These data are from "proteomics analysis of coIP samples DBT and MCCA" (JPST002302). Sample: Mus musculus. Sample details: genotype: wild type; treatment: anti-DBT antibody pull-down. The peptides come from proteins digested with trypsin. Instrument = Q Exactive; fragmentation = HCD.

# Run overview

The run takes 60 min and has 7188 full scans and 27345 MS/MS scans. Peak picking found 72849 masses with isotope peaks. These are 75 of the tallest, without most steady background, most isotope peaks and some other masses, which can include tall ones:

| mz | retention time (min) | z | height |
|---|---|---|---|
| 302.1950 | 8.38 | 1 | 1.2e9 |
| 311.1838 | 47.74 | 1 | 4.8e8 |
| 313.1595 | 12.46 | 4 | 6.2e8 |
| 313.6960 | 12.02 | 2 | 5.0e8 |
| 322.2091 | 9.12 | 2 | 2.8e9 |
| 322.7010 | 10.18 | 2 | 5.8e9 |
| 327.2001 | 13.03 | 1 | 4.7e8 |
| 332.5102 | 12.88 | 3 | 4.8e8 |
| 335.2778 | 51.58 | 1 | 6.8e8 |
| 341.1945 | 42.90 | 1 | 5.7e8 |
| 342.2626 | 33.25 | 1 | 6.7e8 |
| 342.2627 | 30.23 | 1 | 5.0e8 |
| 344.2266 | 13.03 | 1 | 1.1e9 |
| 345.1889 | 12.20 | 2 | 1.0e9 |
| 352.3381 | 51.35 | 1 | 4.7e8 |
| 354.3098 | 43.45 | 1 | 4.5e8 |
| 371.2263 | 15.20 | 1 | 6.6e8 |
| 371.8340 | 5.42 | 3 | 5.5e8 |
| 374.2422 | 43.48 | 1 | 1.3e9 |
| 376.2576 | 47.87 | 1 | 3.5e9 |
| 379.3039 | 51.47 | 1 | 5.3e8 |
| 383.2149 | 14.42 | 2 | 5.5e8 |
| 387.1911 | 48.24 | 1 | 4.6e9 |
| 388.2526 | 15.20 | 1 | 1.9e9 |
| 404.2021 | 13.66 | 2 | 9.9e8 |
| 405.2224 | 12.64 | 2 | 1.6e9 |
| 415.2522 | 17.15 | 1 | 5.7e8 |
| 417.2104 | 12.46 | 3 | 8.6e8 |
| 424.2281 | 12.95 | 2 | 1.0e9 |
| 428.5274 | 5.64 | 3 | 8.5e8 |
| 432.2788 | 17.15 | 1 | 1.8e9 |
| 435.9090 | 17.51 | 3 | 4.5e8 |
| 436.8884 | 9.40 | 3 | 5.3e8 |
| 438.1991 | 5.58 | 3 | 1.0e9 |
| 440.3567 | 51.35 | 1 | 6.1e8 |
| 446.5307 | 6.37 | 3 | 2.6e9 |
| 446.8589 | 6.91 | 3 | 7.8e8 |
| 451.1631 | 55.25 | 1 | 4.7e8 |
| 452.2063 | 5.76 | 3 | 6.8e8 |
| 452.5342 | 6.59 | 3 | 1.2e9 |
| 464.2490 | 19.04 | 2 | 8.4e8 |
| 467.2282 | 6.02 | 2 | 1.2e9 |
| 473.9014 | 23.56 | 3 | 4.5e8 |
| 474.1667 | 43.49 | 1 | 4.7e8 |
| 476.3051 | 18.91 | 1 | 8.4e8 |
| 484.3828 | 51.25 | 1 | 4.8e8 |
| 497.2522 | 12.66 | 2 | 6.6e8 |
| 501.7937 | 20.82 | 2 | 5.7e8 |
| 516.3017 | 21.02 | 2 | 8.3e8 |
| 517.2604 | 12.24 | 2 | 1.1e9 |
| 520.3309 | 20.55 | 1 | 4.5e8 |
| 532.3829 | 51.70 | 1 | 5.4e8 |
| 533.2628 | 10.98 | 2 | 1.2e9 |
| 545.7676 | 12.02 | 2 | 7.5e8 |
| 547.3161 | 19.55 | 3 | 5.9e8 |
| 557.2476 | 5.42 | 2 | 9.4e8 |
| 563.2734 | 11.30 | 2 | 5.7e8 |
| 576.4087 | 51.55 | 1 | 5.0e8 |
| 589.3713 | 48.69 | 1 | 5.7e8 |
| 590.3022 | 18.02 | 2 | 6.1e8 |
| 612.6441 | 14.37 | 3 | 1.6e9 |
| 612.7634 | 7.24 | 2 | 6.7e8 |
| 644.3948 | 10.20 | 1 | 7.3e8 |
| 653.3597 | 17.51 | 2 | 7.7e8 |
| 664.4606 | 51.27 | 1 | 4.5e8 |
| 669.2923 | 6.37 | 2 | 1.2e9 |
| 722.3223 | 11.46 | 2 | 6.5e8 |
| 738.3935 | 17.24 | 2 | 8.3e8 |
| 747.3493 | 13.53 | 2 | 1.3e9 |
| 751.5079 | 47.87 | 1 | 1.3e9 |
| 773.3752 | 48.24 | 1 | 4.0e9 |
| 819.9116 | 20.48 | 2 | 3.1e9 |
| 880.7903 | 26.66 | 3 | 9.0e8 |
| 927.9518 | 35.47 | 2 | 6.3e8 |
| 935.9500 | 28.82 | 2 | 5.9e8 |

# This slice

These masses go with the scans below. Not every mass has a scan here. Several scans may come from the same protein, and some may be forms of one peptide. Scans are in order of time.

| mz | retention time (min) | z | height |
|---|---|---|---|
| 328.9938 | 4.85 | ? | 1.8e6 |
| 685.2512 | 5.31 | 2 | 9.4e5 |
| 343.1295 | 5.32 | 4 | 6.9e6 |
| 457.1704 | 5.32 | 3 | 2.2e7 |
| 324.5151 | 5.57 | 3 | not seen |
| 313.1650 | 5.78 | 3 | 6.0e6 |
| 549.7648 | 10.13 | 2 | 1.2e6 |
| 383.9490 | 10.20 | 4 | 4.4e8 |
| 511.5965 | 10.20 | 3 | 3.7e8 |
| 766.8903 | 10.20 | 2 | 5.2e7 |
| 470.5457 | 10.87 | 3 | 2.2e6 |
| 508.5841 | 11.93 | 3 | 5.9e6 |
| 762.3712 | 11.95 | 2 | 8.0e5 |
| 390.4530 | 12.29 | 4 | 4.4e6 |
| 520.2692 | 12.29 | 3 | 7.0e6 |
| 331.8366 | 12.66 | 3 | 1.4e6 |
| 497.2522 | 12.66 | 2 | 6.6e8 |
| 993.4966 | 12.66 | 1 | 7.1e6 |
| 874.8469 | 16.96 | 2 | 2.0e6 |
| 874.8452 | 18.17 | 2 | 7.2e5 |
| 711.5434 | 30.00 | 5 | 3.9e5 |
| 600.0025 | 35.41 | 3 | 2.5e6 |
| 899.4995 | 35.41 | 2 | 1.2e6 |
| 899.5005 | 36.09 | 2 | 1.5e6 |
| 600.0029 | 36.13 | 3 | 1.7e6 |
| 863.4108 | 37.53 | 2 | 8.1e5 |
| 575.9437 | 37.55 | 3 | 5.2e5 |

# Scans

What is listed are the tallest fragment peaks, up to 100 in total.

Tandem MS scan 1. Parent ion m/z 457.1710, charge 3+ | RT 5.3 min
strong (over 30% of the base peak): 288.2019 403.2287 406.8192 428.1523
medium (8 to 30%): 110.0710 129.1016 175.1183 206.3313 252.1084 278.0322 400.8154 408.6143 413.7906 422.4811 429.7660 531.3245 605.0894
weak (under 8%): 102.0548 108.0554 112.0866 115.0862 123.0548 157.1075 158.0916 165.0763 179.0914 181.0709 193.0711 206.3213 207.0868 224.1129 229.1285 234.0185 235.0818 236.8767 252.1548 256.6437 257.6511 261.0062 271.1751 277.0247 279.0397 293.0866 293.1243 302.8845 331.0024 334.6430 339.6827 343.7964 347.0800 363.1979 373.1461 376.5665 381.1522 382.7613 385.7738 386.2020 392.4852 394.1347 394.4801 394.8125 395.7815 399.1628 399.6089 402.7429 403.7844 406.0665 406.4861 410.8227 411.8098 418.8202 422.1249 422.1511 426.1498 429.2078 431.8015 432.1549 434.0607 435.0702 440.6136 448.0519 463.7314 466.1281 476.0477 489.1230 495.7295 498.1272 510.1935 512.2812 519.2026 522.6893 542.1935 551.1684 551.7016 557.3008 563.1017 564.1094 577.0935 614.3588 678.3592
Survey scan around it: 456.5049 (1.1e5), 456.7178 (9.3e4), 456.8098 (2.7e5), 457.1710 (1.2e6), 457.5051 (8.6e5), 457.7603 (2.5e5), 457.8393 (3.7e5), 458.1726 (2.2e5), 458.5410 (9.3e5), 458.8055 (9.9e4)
Fragment assignments: 175.1183: y1 | 288.2019: y2 | 403.2287: y3 | 531.3245: y4 | 678.3592: y5 | 339.6827: y5^2+ | 252.1084: b2 | 434.0607: b3 | 563.1017: b4 | 157.1075: y1-H2O | 158.0916: y1-NH3 | 271.1751: y2-NH3 | 386.2020: y3-NH3 | 257.6511: y4-NH3^2+ | 614.3588: y5-CH4SO | 235.0818: b2-NH3 | 224.1129: a2 | 406.0665: a3 | 102.0548: imm. E | 110.0710: imm. H | 112.0866: imm. R-NH3
Match: NHEEEM[+15.9949]KDLR with an iron(III) ion in place of three protons (+52.911 Da) (unlocalised)
Confidence: good
Not ruled out: none
From: Keratin, type I cytoskeletal 10 (KRT10, P13645, Homo sapiens) (or a close relative), a common contaminant

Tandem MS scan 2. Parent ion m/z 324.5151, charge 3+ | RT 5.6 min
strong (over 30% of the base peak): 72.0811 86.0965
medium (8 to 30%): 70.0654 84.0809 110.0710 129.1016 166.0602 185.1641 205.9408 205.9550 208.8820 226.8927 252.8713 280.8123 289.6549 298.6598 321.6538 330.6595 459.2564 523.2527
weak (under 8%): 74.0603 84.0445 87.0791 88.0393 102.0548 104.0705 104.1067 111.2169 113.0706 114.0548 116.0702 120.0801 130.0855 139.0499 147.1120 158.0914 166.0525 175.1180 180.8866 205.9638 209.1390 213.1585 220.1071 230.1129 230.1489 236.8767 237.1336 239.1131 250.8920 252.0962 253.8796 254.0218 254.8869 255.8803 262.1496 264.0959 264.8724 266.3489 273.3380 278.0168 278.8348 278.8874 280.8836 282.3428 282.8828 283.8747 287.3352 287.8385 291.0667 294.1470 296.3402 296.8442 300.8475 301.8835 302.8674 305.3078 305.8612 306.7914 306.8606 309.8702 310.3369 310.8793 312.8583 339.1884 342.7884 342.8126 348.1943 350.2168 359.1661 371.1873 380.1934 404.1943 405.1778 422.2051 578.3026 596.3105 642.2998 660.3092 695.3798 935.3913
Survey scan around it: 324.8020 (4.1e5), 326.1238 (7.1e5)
Fragment assignments: 147.1120: y1 | 74.0603: y1^2+ | 294.1470: y2 | 422.2051: y3 | 523.2527: y4 | 660.3092: y5 | 330.6595: y5^2+ | 380.1934: y6^2+ | 213.1585: b2 | 129.1016: y1-H2O | 130.0855: y1-NH3 | 230.1489: y2-CH4SO | 404.1943: y3-H2O | 405.1778: y3-NH3 | 459.2564: y4-CH4SO | 596.3105: y5-CH4SO | 642.2998: y5-H2O | 298.6598: y5-CH4SO^2+ | 321.6538: y5-H2O^2+ | 695.3798: y6-CH4SO | 348.1943: y6-CH4SO^2+ | 371.1873: y6-H2O^2+ | 185.1641: a2 | 209.1390: internal VH-CO | 230.1129: internal TQ | 237.1336: internal VH | 239.1131: internal HT | 350.2168: internal IVH | 72.0811: imm. V | 84.0445: imm. Q-NH3 | 84.0809: imm. K-NH3 | 86.0965: imm. L/I | 110.0710: imm. H
Match: VIVHTQM[+15.9949]K
Confidence: firm
Not ruled out: none
From: Large ribosomal subunit protein uL3-like (Rpl3l, E9PWZ3)

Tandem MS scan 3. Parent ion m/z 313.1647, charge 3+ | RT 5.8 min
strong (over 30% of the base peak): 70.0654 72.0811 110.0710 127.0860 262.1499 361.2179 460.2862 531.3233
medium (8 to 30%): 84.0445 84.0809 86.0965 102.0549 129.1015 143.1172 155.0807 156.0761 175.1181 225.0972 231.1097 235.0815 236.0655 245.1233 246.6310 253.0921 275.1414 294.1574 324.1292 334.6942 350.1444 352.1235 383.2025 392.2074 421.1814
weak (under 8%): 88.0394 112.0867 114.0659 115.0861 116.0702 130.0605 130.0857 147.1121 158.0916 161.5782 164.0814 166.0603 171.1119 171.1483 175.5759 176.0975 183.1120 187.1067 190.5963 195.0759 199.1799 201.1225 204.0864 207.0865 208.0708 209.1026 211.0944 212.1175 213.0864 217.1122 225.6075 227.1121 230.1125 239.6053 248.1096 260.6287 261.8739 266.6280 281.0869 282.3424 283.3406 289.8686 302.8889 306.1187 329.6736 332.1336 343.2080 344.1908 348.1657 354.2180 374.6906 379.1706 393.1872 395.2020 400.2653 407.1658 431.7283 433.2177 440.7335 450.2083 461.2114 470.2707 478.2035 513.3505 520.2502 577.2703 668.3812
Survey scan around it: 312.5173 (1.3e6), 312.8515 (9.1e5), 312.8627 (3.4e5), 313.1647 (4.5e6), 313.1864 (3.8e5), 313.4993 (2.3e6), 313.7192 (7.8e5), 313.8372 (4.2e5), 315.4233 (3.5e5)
Fragment assignments: 175.1181: y1 | 361.2179: y3 | 531.3233: y5 | 383.2025: y7^2+ | 407.1658: b4 | 520.2502: b5 | 577.2703: b6 | 158.0916: y1-NH3 | 343.2080: y3-H2O | 344.1908: y3-NH3 | 374.6906: y7-NH3^2+ | 155.0807: b2-H2O | 72.0811: imm. V | 86.0965: imm. L/I | 112.0867: imm. R-NH3
Match: ATSM[+15.9949]LGSVR
Confidence: tentative
Not ruled out: none
From: NADH dehydrogenase (ubiquinone) complex I, assembly factor 6 (Ndufaf6, A2AIL4), if the peptide is right

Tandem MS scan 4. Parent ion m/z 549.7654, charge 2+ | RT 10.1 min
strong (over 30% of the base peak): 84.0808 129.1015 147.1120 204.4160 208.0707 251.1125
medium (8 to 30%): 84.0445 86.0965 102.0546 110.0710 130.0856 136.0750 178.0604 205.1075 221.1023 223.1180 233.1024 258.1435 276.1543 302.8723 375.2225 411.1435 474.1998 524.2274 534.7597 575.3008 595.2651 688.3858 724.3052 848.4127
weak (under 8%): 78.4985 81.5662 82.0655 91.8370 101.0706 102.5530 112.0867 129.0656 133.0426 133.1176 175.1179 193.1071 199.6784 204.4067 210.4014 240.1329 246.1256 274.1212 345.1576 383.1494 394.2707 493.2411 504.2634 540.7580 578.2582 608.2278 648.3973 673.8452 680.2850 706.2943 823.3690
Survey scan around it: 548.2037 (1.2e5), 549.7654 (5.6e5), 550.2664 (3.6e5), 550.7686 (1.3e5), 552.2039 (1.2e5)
Fragment assignments: 147.1120: y1 | 276.1543: y2 | 375.2225: y3 | 504.2634: y4 | 575.3008: y5 | 688.3858: y6 | 848.4127: y7 | 493.2411: y8^2+ | 251.1125: b2 | 411.1435: b3 | 524.2274: b4 | 595.2651: b5 | 724.3052: b6 | 823.3690: b7 | 129.1015: y1-H2O | 130.0856: y1-NH3 | 258.1435: y2-H2O | 233.1024: b2-H2O | 706.2943: b6-H2O | 223.1180: a2 | 383.1494: a3 | 540.7580: precursor-H2O^2+ | 246.1256: internal C[+57.0215]I-CO | 274.1212: internal C[+57.0215]I | 345.1576: internal C[+57.0215]IA | 474.1998: internal C[+57.0215]IAE | 84.0445: imm. E-H2O | 84.0808: imm. K-NH3 | 86.0965: imm. L/I | 102.0546: imm. E | 110.0710: imm. H | 133.0426: imm. C(cam)
Match: [+26.0157]-SHC[+57.0215]IAEVEK
Confidence: good
Not ruled out: none
From: Albumin (ALB, P02769, Bos taurus), a common contaminant

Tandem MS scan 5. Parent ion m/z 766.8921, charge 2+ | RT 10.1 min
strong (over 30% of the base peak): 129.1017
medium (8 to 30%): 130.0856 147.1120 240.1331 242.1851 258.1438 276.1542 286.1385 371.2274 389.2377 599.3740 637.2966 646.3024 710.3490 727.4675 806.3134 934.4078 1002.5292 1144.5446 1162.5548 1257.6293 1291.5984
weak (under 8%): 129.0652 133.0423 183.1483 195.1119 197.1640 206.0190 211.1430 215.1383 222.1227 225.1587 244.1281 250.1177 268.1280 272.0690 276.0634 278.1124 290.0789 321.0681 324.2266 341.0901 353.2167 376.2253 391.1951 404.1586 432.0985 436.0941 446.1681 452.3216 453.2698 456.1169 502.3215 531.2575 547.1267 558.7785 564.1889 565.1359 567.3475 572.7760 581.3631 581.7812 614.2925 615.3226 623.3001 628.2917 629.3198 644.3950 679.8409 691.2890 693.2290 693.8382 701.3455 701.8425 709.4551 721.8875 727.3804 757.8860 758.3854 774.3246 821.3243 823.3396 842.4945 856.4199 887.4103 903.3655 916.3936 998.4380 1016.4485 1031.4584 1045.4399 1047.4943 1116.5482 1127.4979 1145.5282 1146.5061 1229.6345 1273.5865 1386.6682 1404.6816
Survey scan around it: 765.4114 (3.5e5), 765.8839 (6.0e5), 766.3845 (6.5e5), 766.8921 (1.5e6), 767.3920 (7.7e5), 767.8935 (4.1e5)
Fragment assignments: 147.1120: y1 | 276.1542: y2 | 389.2377: y3 | 502.3215: y4 | 599.3740: y5 | 727.4675: y6 | 842.4945: y7 | 1002.5292: y8 | 1162.5548: y9 | 581.7812: y9^2+ | 1291.5984: y10 | 646.3024: y10^2+ | 710.3490: y11^2+ | 242.1851: b2 | 371.2274: b3 | 531.2575: b4 | 691.2890: b5 | 806.3134: b6 | 934.4078: b7 | 1031.4584: b8 | 1144.5446: b9 | 572.7760: b9^2+ | 1257.6293: b10 | 629.3198: b10^2+ | 1386.6682: b11 | 693.8382: b11^2+ | 129.1017: y1-H2O | 130.0856: y1-NH3 | 258.1438: y2-H2O | 581.3631: y5-H2O | 709.4551: y6-H2O | 1145.5282: y9-NH3 | 1273.5865: y10-H2O | 637.2966: y10-H2O^2+ | 701.3455: y11-H2O^2+ | 701.8425: y11-NH3^2+ | 225.1587: b2-NH3 | 353.2167: b3-H2O | 916.3936: b7-H2O | 1116.5482: a9 | 1229.6345: a10 | 757.8860: precursor-H2O^2+ | 183.1483: internal PL-CO | 211.1430: internal PL | 244.1281: internal DK | 272.0690: internal EC[+57.0215]-H2O | 276.0634: internal C[+57.0215]D | 290.0789: internal EC[+57.0215] | 321.0681: internal C[+57.0215]C[+57.0215] | 324.2266: internal PLL | 404.1586: internal C[+57.0215]DK | 436.0941: internal C[+57.0215]C[+57.0215]D | 452.3216: internal KPLL | 453.2698: internal PLLE | 564.1889: internal C[+57.0215]C[+57.0215]DK | 565.1359: internal EC[+57.0215]C[+57.0215]D | 133.0423: imm. C(cam) | 758.3854: precursor-H2O^2+ isotope
Match: LKEC[+57.0215]C[+57.0215]DKPLLEK
Confidence: firm
Not ruled out: none
From: Albumin (ALB, P02769, Bos taurus), a common contaminant

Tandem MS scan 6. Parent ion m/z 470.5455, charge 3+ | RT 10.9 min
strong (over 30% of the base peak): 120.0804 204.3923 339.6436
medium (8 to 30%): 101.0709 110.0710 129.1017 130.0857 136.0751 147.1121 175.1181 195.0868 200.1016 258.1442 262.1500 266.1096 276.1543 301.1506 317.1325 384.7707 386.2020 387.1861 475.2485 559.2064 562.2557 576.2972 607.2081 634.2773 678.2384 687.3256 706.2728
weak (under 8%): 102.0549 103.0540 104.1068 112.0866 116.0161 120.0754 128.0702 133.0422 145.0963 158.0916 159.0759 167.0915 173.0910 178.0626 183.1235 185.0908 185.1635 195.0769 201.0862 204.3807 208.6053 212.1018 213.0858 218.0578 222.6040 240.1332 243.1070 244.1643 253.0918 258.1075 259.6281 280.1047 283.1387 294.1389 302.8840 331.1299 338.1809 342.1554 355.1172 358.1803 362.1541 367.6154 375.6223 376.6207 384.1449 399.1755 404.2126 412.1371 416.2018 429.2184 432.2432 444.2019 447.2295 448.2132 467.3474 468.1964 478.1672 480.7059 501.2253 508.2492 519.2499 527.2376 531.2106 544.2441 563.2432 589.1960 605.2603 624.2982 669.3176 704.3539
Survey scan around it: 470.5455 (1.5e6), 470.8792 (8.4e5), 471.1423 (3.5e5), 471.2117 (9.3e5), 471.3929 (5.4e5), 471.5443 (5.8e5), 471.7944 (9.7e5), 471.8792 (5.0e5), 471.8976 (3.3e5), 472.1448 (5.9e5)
Fragment assignments: 147.1121: y1 | 276.1543: y2 | 404.2126: y3 | 475.2485: y4 | 576.2972: y5 | 704.3539: y6 | 342.1554: b3 | 399.1755: b4 | 559.2064: b5 | 280.1047: b5^2+ | 706.2728: b6 | 468.1964: b8^2+ | 129.1017: y1-H2O | 130.0857: y1-NH3 | 258.1442: y2-H2O | 386.2020: y3-H2O | 387.1861: y3-NH3 | 687.3256: y6-NH3 | 531.2106: a5 | 283.1387: internal QTA-H2O | 301.1506: internal QTA | 355.1172: internal HGC[+57.0215] | 412.1371: internal GHGC[+57.0215] | 101.0709: imm. Q | 102.0549: imm. E | 110.0710: imm. H | 120.0804: imm. F | 133.0422: imm. C(cam)
Match: FGHGC[+57.0215]FQTAQEK
Confidence: firm
Not ruled out: none
From: Large ribosomal subunit protein uL3-like (Rpl3l, E9PWZ3)

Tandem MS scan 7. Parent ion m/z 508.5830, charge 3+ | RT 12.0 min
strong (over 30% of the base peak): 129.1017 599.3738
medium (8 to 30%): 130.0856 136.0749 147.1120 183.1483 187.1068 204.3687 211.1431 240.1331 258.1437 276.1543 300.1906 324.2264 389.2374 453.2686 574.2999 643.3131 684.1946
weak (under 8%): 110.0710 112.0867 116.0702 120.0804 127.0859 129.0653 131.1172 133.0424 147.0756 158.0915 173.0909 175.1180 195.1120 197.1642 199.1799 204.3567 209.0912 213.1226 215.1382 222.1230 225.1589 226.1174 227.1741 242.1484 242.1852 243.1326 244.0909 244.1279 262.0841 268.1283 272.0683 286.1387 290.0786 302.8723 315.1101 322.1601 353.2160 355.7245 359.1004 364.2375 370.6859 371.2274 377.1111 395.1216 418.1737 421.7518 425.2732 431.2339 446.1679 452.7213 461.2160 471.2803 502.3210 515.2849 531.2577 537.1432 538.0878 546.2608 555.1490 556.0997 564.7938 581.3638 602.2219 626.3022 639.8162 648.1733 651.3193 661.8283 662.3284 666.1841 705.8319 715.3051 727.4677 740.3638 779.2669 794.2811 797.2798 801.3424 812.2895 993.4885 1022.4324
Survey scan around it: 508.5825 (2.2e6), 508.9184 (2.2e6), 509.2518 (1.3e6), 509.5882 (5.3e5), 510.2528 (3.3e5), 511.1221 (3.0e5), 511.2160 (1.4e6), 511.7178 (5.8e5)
Against scan 5, this peptide measures about 9.04 Da lighter. Recurring here: scan 5's b3, b4, y1, y2, y3, y4, y5 and y6. Shifted by that mass, divided by the ion's charge: scan 5's b6 to 797.2798, b8 to 1022.4324, y8 to 993.4885, y11^2+ to 705.8319.
Fragment assignments: 147.1120: y1 | 276.1543: y2 | 389.2374: y3 | 502.3210: y4 | 599.3738: y5 | 300.1906: y5^2+ | 727.4677: y6 | 364.2375: y6^2+ | 421.7518: y7^2+ | 993.4885: y8 | 705.8319: y11^2+ | 242.1852: b2 | 371.2274: b3 | 531.2577: b4 | 797.2798: b6 | 1022.4324: b8 | 129.1017: y1-H2O | 130.0856: y1-NH3 | 258.1437: y2-H2O | 581.3638: y5-H2O | 355.7245: y6-NH3^2+ | 225.1589: b2-NH3 | 353.2160: b3-H2O | 779.2669: b6-H2O | 324.2264: internal PLL | 395.1216: internal C[+47.9847]DK | 418.1737: internal KEC[+57.0215] | 453.2686: internal PLLE | 555.1490: internal C[+57.0215]C[+47.9847]DK | 556.0997: internal EC[+57.0215]C[+47.9847]D | 133.0424: imm. C(cam)
Match: LKEC[+57.0215]C[+47.9847]DKPLLEK
Confidence: good
Not ruled out: none
From: Albumin (ALB, P02769, Bos taurus), a common contaminant

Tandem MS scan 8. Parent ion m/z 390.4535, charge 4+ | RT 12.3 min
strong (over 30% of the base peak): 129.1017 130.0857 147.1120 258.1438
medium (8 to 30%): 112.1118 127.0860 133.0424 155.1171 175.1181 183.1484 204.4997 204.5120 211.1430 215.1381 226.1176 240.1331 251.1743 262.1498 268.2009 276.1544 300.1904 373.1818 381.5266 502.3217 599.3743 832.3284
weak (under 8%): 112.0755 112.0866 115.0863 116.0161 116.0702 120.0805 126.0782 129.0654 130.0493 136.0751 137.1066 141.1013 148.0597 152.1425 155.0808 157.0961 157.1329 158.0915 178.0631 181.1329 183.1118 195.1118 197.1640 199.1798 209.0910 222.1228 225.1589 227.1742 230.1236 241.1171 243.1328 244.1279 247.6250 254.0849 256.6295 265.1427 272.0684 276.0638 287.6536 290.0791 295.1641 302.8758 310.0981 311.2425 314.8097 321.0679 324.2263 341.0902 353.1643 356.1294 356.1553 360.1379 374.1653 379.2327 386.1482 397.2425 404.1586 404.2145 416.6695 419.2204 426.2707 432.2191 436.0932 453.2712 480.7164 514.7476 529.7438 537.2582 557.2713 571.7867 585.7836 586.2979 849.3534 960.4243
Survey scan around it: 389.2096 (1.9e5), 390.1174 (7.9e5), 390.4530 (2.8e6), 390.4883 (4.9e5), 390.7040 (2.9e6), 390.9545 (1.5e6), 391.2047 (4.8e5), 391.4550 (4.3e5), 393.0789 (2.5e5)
Relative to scan 5, this peptide measures about 26.02 Da heavier. Recurring here: that scan's y1, y2, y4 and y5. Moved by the same mass: that scan's b2 to 268.2009, b3 to 397.2425, b4 to 557.2713, b6 to 832.3284, b7 to 960.4243.
Fragment assignments: 147.1120: y1 | 276.1544: y2 | 502.3217: y4 | 599.3743: y5 | 300.1904: y5^2+ | 268.2009: b2 | 397.2425: b3 | 557.2713: b4 | 832.3284: b6 | 416.6695: b6^2+ | 960.4243: b7 | 480.7164: b7^2+ | 353.1643: b8^3+ | 585.7836: b9^2+ | 129.1017: y1-H2O | 130.0857: y1-NH3 | 258.1438: y2-H2O | 251.1743: b2-NH3 | 379.2327: b3-H2O | 112.1118: a1 | 324.2263: internal PLL | 404.1586: internal C[+57.0215]DK | 436.0932: internal C[+57.0215]C[+57.0215]D | 453.2712: internal PLLE | 133.0424: imm. C(cam)
Match: [+26.0157]-LKEC[+57.0215]C[+57.0215]DKPLLEK
Confidence: good
Not ruled out: none
From: Albumin (ALB, P02769, Bos taurus), a common contaminant

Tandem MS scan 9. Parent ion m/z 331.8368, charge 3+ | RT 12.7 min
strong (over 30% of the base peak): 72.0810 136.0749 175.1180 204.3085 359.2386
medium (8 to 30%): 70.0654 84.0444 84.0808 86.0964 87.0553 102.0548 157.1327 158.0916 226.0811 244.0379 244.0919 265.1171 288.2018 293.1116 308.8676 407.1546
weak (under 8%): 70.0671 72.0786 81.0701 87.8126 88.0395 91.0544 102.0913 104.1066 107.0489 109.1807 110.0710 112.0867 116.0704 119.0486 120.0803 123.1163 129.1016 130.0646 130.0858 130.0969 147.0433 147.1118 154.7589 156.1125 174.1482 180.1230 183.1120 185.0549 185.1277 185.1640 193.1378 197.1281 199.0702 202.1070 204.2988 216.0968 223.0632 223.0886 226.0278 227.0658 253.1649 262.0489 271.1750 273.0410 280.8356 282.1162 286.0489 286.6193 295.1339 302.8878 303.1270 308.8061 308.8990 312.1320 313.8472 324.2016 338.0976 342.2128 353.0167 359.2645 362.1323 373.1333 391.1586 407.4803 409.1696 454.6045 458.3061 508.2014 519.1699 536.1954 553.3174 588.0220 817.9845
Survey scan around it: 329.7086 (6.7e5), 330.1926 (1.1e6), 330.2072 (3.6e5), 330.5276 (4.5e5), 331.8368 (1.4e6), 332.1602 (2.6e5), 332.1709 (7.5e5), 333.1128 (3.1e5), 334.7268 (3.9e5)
Fragment assignments: 175.1180: y1 | 288.2018: y2 | 359.2386: y3 | 180.1230: y3^2+ | 458.3061: y4 | 293.1116: b2 | 407.1546: b3 | 536.1954: b4 | 158.0916: y1-NH3 | 271.1750: y2-NH3 | 342.2128: y3-NH3 | 519.1699: b4-NH3 | 265.1171: a2 | 508.2014: a4 | 157.1327: internal AL-CO | 185.1277: internal AL | 216.0968: internal EN-CO | 226.0811: internal EN-H2O | 244.0919: internal EN | 373.1333: internal ENE | 72.0810: imm. V | 84.0444: imm. E-H2O | 86.0964: imm. L/I | 87.0553: imm. N | 102.0548: imm. E | 112.0867: imm. R-NH3 | 136.0749: imm. Y
Match: YENEVALR
Confidence: firm
Not ruled out: none
From: Keratin, type I cytoskeletal 10 (KRT10, P13645, Homo sapiens) (or a close relative), a common contaminant

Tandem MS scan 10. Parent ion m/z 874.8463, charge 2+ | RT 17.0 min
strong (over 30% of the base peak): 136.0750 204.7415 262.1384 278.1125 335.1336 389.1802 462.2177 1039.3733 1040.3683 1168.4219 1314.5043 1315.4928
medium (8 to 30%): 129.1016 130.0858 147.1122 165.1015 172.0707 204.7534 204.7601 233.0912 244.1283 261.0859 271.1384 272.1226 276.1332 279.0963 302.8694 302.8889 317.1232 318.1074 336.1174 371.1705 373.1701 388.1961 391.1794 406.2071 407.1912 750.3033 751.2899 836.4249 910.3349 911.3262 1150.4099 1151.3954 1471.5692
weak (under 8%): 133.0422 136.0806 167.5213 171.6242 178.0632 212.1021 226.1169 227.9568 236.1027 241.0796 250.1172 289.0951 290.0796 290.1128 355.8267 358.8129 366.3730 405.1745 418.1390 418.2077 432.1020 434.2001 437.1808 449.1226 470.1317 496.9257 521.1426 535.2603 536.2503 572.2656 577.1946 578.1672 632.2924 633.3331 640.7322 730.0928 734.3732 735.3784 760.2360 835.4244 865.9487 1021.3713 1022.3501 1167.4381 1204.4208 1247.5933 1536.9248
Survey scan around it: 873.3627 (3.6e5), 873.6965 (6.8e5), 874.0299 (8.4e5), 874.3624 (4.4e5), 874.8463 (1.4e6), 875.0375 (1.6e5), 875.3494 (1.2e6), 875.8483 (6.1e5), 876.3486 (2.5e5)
Fragment assignments: 147.1122: y1 | 262.1384: y2 | 391.1794: y3 | 462.2177: y4 | 750.3033: y6 | 910.3349: y7 | 1039.3733: y8 | 1168.4219: y9 | 1315.4928: y10 | 1471.5692: y12 | 278.1125: b2 | 335.1336: b3 | 434.2001: b4 | 129.1016: y1-H2O | 130.0858: y1-NH3 | 244.1283: y2-H2O | 373.1701: y3-H2O | 572.2656: y5-H2O | 1021.3713: y8-H2O | 1022.3501: y8-NH3 | 1150.4099: y9-H2O | 1151.3954: y9-NH3 | 261.0859: b2-NH3 | 317.1232: b3-H2O | 318.1074: b3-NH3 | 250.1172: a2 | 406.2071: a4 | 172.0707: internal NG | 271.1384: internal NGV | 289.0951: internal C[+57.0215]Q | 290.0796: internal EC[+57.0215] | 418.2077: internal NGVF | 449.1226: internal C[+57.0215]C[+57.0215]Q | 578.1672: internal EC[+57.0215]C[+57.0215]Q | 133.0422: imm. C(cam) | 136.0750: imm. Y | 1040.3683: y8 isotope
Match: YNGVFQ[+0.9840]EC[+57.0215]C[+57.0215]QAEDK
Confidence: fair
Not ruled out: YNGVFQEC[+57.0215]C[+57.0215]Q[+0.9840]AEDK (speculative)
The site of the modification is ambiguous.
From: Albumin (ALB, P02769, Bos taurus), a common contaminant

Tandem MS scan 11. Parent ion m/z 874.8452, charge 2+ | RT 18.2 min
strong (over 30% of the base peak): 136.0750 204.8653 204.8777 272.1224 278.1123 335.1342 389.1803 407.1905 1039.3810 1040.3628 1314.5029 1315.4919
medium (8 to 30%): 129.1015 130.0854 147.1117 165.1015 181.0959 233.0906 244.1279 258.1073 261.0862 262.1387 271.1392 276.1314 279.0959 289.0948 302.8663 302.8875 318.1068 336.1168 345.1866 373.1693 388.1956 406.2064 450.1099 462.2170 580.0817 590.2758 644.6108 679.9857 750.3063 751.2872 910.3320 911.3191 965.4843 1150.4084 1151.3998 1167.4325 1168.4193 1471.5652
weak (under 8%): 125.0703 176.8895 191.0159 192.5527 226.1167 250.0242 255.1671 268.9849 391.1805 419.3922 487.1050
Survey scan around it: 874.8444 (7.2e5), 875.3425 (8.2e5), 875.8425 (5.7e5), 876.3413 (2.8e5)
Fragment assignments: 147.1117: y1 | 262.1387: y2 | 391.1805: y3 | 462.2170: y4 | 590.2758: y5 | 750.3063: y6 | 910.3320: y7 | 1039.3810: y8 | 1168.4193: y9 | 1315.4919: y10 | 1471.5652: y12 | 278.1123: b2 | 335.1342: b3 | 129.1015: y1-H2O | 130.0854: y1-NH3 | 244.1279: y2-H2O | 373.1693: y3-H2O | 1150.4084: y9-H2O | 1151.3998: y9-NH3 | 261.0862: b2-NH3 | 318.1068: b3-NH3 | 271.1392: internal NGV | 289.0948: internal C[+57.0215]Q | 450.1099: internal EC[+57.0215]C[+57.0215] | 136.0750: imm. Y
Match: YNGVFQ[+0.9840]EC[+57.0215]C[+57.0215]QAEDK
Confidence: tentative
Not ruled out: YNGVFQEC[+57.0215]C[+57.0215]Q[+0.9840]AEDK (speculative); YN[+0.9840]GVFQEC[+57.0215]C[+57.0215]QAEDK (speculative)
The site of the modification is ambiguous.
From: Albumin (ALB, P02769, Bos taurus), a common contaminant

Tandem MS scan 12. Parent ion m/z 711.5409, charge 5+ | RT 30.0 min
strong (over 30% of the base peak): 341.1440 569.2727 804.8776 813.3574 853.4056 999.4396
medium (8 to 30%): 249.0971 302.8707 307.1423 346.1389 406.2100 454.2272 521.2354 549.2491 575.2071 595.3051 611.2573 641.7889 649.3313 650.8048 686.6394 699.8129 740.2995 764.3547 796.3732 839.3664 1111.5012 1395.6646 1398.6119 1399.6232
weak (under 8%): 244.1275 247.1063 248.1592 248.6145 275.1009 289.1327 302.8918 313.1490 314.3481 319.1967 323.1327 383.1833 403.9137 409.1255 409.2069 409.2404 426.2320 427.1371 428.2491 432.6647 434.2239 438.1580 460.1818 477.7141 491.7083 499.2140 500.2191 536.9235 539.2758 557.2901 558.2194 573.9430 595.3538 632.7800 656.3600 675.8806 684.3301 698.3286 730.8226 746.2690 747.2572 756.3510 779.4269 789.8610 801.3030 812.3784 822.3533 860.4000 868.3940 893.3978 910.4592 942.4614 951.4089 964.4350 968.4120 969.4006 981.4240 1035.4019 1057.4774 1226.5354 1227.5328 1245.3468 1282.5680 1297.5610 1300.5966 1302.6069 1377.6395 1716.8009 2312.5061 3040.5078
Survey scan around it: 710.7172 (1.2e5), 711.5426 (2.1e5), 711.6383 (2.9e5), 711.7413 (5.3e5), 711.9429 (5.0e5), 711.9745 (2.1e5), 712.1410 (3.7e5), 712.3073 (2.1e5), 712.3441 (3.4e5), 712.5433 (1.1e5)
Fragment assignments: 307.1423: y2 | 406.2100: y3 | 521.2354: y4 | 649.3313: y5 | 764.3547: y6 | 893.3978: y7 | 964.4350: y8 | 1111.5012: y9 | 1226.5354: y10 | 1297.5610: y11 | 1398.6119: y12 | 699.8129: y12^2+ | 756.3510: y13^2+ | 804.8776: y14^2+ | 536.9235: y14^3+ | 853.4056: y15^2+ | 569.2727: y15^3+ | 427.1371: b3 | 611.2573: b5 | 740.2995: b6 | 839.3664: b7 | 968.4120: b8 | 1282.5680: b11 | 641.7889: b11^2+ | 698.3286: b12^2+ | 868.3940: b15^2+ | 289.1327: y2-H2O | 249.0971: b2-H2O | 409.1255: b3-H2O | 632.7800: b11-H2O^2+ | 1377.6395: b12-H2O | 244.1275: internal KD | 323.1327: internal PEN-H2O | 341.1440: internal PEN | 409.2404: internal PPLT | 428.2491: internal KDAI | 454.2272: internal IPEN | 595.3051: internal PPLTAD | 1227.5328: y10 isotope | 1399.6232: y12 isotope
Match: [+42.0106]-SHC[+57.0215]IAEVEKDAIPENLPPLTADFAEDKDVC[+57.0215]K
Confidence: fair
Not ruled out: none
From: Albumin (ALB, P02769, Bos taurus), a common contaminant, if the peptide is right

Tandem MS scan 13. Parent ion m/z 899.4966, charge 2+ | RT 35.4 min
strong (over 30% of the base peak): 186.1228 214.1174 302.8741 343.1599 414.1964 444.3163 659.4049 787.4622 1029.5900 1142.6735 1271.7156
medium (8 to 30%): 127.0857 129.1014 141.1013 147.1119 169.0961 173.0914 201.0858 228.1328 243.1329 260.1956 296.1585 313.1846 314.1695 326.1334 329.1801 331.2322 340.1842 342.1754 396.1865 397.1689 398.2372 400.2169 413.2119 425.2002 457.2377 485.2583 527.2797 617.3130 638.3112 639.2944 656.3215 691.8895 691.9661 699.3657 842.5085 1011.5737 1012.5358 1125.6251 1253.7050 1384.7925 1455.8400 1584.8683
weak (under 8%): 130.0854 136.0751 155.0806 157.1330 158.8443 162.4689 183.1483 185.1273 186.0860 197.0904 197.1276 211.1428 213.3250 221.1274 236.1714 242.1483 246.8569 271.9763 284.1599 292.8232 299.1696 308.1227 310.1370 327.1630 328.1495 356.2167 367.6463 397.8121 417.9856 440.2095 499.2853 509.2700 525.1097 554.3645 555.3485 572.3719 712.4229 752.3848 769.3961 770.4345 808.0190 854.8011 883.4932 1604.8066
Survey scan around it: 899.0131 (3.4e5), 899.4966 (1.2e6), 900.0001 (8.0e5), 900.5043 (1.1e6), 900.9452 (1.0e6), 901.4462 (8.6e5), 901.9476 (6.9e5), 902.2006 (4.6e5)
Fragment assignments: 147.1119: y1 | 260.1956: y2 | 331.2322: y3 | 444.3163: y4 | 572.3719: y5 | 659.4049: y6 | 787.4622: y7 | 1029.5900: y9 | 1142.6735: y10 | 1271.7156: y11 | 1384.7925: y12 | 1455.8400: y13 | 1584.8683: y14 | 214.1174: b2 | 343.1599: b3 | 414.1964: b4 | 527.2797: b5 | 656.3215: b6 | 129.1014: y1-H2O | 130.0854: y1-NH3 | 555.3485: y5-NH3 | 770.4345: y7-NH3 | 1011.5737: y9-H2O | 1253.7050: y11-H2O | 197.0904: b2-NH3 | 326.1334: b3-NH3 | 396.1865: b4-H2O | 397.1689: b4-NH3 | 509.2700: b5-H2O | 638.3112: b6-H2O | 639.2944: b6-NH3 | 752.3848: b7-NH3 | 186.1228: a2 | 499.2853: a5 | 157.1330: internal AL-CO | 173.0914: internal Q[+0.9840]A-CO | 185.1273: internal AL | 201.0858: internal Q[+0.9840]A | 242.1483: internal LQ | 243.1329: internal LE | 313.1846: internal QLA | 314.1695: internal Q[+0.9840]AL | 329.1801: internal LQS | 356.2167: internal LEI | 400.2169: internal SQLA | 457.2377: internal LQSQ | 485.2583: internal LEIE
Match: NVQ[+0.9840]ALEIELQSQLALK
Confidence: firm
Not ruled out: none
From: Keratin, type I cytoskeletal 10 (KRT10, P13645, Homo sapiens) (or a close relative), a common contaminant

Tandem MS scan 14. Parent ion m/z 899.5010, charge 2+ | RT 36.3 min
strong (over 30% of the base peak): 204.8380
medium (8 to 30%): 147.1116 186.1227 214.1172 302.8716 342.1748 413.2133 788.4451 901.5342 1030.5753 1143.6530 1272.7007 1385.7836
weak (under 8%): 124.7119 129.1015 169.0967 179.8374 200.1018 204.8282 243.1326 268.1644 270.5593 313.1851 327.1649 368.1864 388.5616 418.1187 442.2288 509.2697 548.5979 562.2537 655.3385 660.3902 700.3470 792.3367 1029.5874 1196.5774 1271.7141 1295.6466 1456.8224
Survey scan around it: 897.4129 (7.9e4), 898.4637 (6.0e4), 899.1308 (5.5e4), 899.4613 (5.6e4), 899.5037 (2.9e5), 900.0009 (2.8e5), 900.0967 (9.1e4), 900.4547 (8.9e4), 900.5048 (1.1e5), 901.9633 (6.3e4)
Fragment assignments: 147.1116: y1 | 660.3902: y6 | 788.4451: y7 | 901.5342: y8 | 1030.5753: y9 | 1143.6530: y10 | 1272.7007: y11 | 1385.7836: y12 | 1456.8224: y13 | 214.1172: b2 | 342.1748: b3 | 413.2133: b4 | 655.3385: b6 | 129.1015: y1-H2O | 509.2697: b5-NH3 | 186.1227: a2 | 200.1018: internal QA | 243.1326: internal LE | 313.1851: internal QAL | 442.2288: internal QALE
Match: NVQALEIELQSQ[+0.9840]LALK
Confidence: good
Not ruled out: none
From: Keratin, type I cytoskeletal 10 (KRT10, P13645, Homo sapiens) (or a close relative), a common contaminant

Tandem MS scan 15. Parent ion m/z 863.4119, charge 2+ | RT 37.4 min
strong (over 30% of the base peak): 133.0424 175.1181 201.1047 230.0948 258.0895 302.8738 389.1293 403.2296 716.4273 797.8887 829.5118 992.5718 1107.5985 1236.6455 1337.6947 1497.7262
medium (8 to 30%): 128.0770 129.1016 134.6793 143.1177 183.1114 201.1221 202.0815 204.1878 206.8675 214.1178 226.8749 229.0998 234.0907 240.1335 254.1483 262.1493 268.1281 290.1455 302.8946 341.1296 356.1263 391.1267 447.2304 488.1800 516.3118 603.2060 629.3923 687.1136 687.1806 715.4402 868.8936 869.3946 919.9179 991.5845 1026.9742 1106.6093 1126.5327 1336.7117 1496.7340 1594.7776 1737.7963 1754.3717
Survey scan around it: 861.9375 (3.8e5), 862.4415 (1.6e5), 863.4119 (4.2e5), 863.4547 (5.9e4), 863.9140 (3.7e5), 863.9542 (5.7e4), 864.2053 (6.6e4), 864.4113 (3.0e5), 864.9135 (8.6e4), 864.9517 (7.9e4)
Fragment assignments: 175.1181: y1 | 290.1455: y2 | 403.2296: y3 | 516.3118: y4 | 629.3923: y5 | 716.4273: y6 | 829.5118: y7 | 992.5718: y8 | 1107.5985: y9 | 1236.6455: y10 | 1337.6947: y11 | 1497.7262: y12 | 1594.7776: y13 | 797.8887: y13^2+ | 229.0998: b2 | 389.1293: b3 | 201.1047: a2 | 183.1114: internal LS-H2O | 201.1221: internal LS | 230.0948: internal PC[+57.0215]-CO | 258.0895: internal PC[+57.0215] | 391.1267: internal C[+57.0215]TE | 488.1800: internal PC[+57.0215]TE | 603.2060: internal PC[+57.0215]TED | 133.0424: imm. C(cam)
Match: MPC[+57.0215]TEDYLSLILN[+0.9840]R
Confidence: firm
Not ruled out: none
From: Albumin (ALB, P02769, Bos taurus), a common contaminant

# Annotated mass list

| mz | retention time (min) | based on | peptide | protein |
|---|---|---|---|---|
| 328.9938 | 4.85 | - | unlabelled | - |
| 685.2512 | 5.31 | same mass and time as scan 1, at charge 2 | NHEEEM[+15.9949]KDLR, carrying an iron(III) ion in place of three protons (+52.911 Da) at an undetermined site | KRT10 of Homo sapiens (or a close relative), a contaminant |
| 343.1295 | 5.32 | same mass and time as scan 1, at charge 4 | NHEEEM[+15.9949]KDLR, carrying an iron(III) ion in place of three protons (+52.911 Da) at an undetermined site | KRT10 of Homo sapiens (or a close relative), a contaminant |
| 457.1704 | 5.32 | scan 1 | NHEEEM[+15.9949]KDLR with an iron(III) ion in place of three protons (+52.911 Da) (unlocalised) | KRT10 of Homo sapiens (or a close relative), a contaminant |
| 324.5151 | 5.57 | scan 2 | VIVHTQM[+15.9949]K | Rpl3l |
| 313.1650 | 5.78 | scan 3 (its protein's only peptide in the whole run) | ATSM[+15.9949]LGSVR (only a guess) | Ndufaf6, if the peptide is right (rests on one peptide) |
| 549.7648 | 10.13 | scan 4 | [+26.0157]-SHC[+57.0215]IAEVEK | ALB of Bos taurus, a contaminant |
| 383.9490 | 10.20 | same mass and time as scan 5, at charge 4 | LKEC[+57.0215]C[+57.0215]DKPLLEK | ALB of Bos taurus, a contaminant |
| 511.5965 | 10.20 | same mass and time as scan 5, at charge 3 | LKEC[+57.0215]C[+57.0215]DKPLLEK | ALB of Bos taurus, a contaminant |
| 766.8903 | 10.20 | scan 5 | LKEC[+57.0215]C[+57.0215]DKPLLEK | ALB of Bos taurus, a contaminant |
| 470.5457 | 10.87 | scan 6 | FGHGC[+57.0215]FQTAQEK | Rpl3l |
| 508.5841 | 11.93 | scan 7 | LKEC[+57.0215]C[+47.9847]DKPLLEK | ALB of Bos taurus, a contaminant |
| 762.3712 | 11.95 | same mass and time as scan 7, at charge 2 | LKEC[+57.0215]C[+47.9847]DKPLLEK | ALB of Bos taurus, a contaminant |
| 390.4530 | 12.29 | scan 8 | [+26.0157]-LKEC[+57.0215]C[+57.0215]DKPLLEK | ALB of Bos taurus, a contaminant |
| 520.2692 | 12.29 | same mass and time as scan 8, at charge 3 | [+26.0157]-LKEC[+57.0215]C[+57.0215]DKPLLEK | ALB of Bos taurus, a contaminant |
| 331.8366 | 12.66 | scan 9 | YENEVALR | KRT10 of Homo sapiens (or a close relative), a contaminant |
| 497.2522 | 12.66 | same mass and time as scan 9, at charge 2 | YENEVALR | KRT10 of Homo sapiens (or a close relative), a contaminant |
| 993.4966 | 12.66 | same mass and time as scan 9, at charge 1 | YENEVALR | KRT10 of Homo sapiens (or a close relative), a contaminant |
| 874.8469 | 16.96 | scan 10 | YNGVFQ[+0.9840]EC[+57.0215]C[+57.0215]QAEDK (site uncertain) | ALB of Bos taurus, a contaminant |
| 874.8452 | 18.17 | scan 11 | YNGVFQ[+0.9840]EC[+57.0215]C[+57.0215]QAEDK (site uncertain) | ALB of Bos taurus, a contaminant |
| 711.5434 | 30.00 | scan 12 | [+42.0106]-SHC[+57.0215]IAEVEKDAIPENLPPLTADFAEDKDVC[+57.0215]K (uncertain) | ALB of Bos taurus, a contaminant, if the peptide is right |
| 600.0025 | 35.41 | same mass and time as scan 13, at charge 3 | NVQ[+0.9840]ALEIELQSQLALK | KRT10 of Homo sapiens (or a close relative), a contaminant |
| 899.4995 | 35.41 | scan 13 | NVQ[+0.9840]ALEIELQSQLALK | KRT10 of Homo sapiens (or a close relative), a contaminant |
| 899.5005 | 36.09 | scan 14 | NVQALEIELQSQ[+0.9840]LALK | KRT10 of Homo sapiens (or a close relative), a contaminant |
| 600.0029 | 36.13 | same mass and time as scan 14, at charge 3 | NVQALEIELQSQ[+0.9840]LALK | KRT10 of Homo sapiens (or a close relative), a contaminant |
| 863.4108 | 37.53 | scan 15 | MPC[+57.0215]TEDYLSLILN[+0.9840]R | ALB of Bos taurus, a contaminant |
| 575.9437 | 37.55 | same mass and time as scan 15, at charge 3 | MPC[+57.0215]TEDYLSLILN[+0.9840]R | ALB of Bos taurus, a contaminant |

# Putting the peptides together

- Scans 1, 9, 13 and 14: 3 peptides of Keratin, type I cytoskeletal 10 (KRT10, P13645, Homo sapiens), a common contaminant. These scans cover residues 238-245, 286-295 and 371-386 of its 584 residues.
- Scans 2 and 6: 2 peptides of Large ribosomal subunit protein uL3-like (Rpl3l, E9PWZ3). These scans cover residues 162-169 and 374-385 of its 407 residues.
- Scans 4, 5, 7, 8, 10, 11 and 15: 4 peptides of Albumin (ALB, P02769, Bos taurus), a common contaminant. These scans cover residues 184-197, 298-318 and 469-482 of its 607 residues. Scan 12 may belong here too.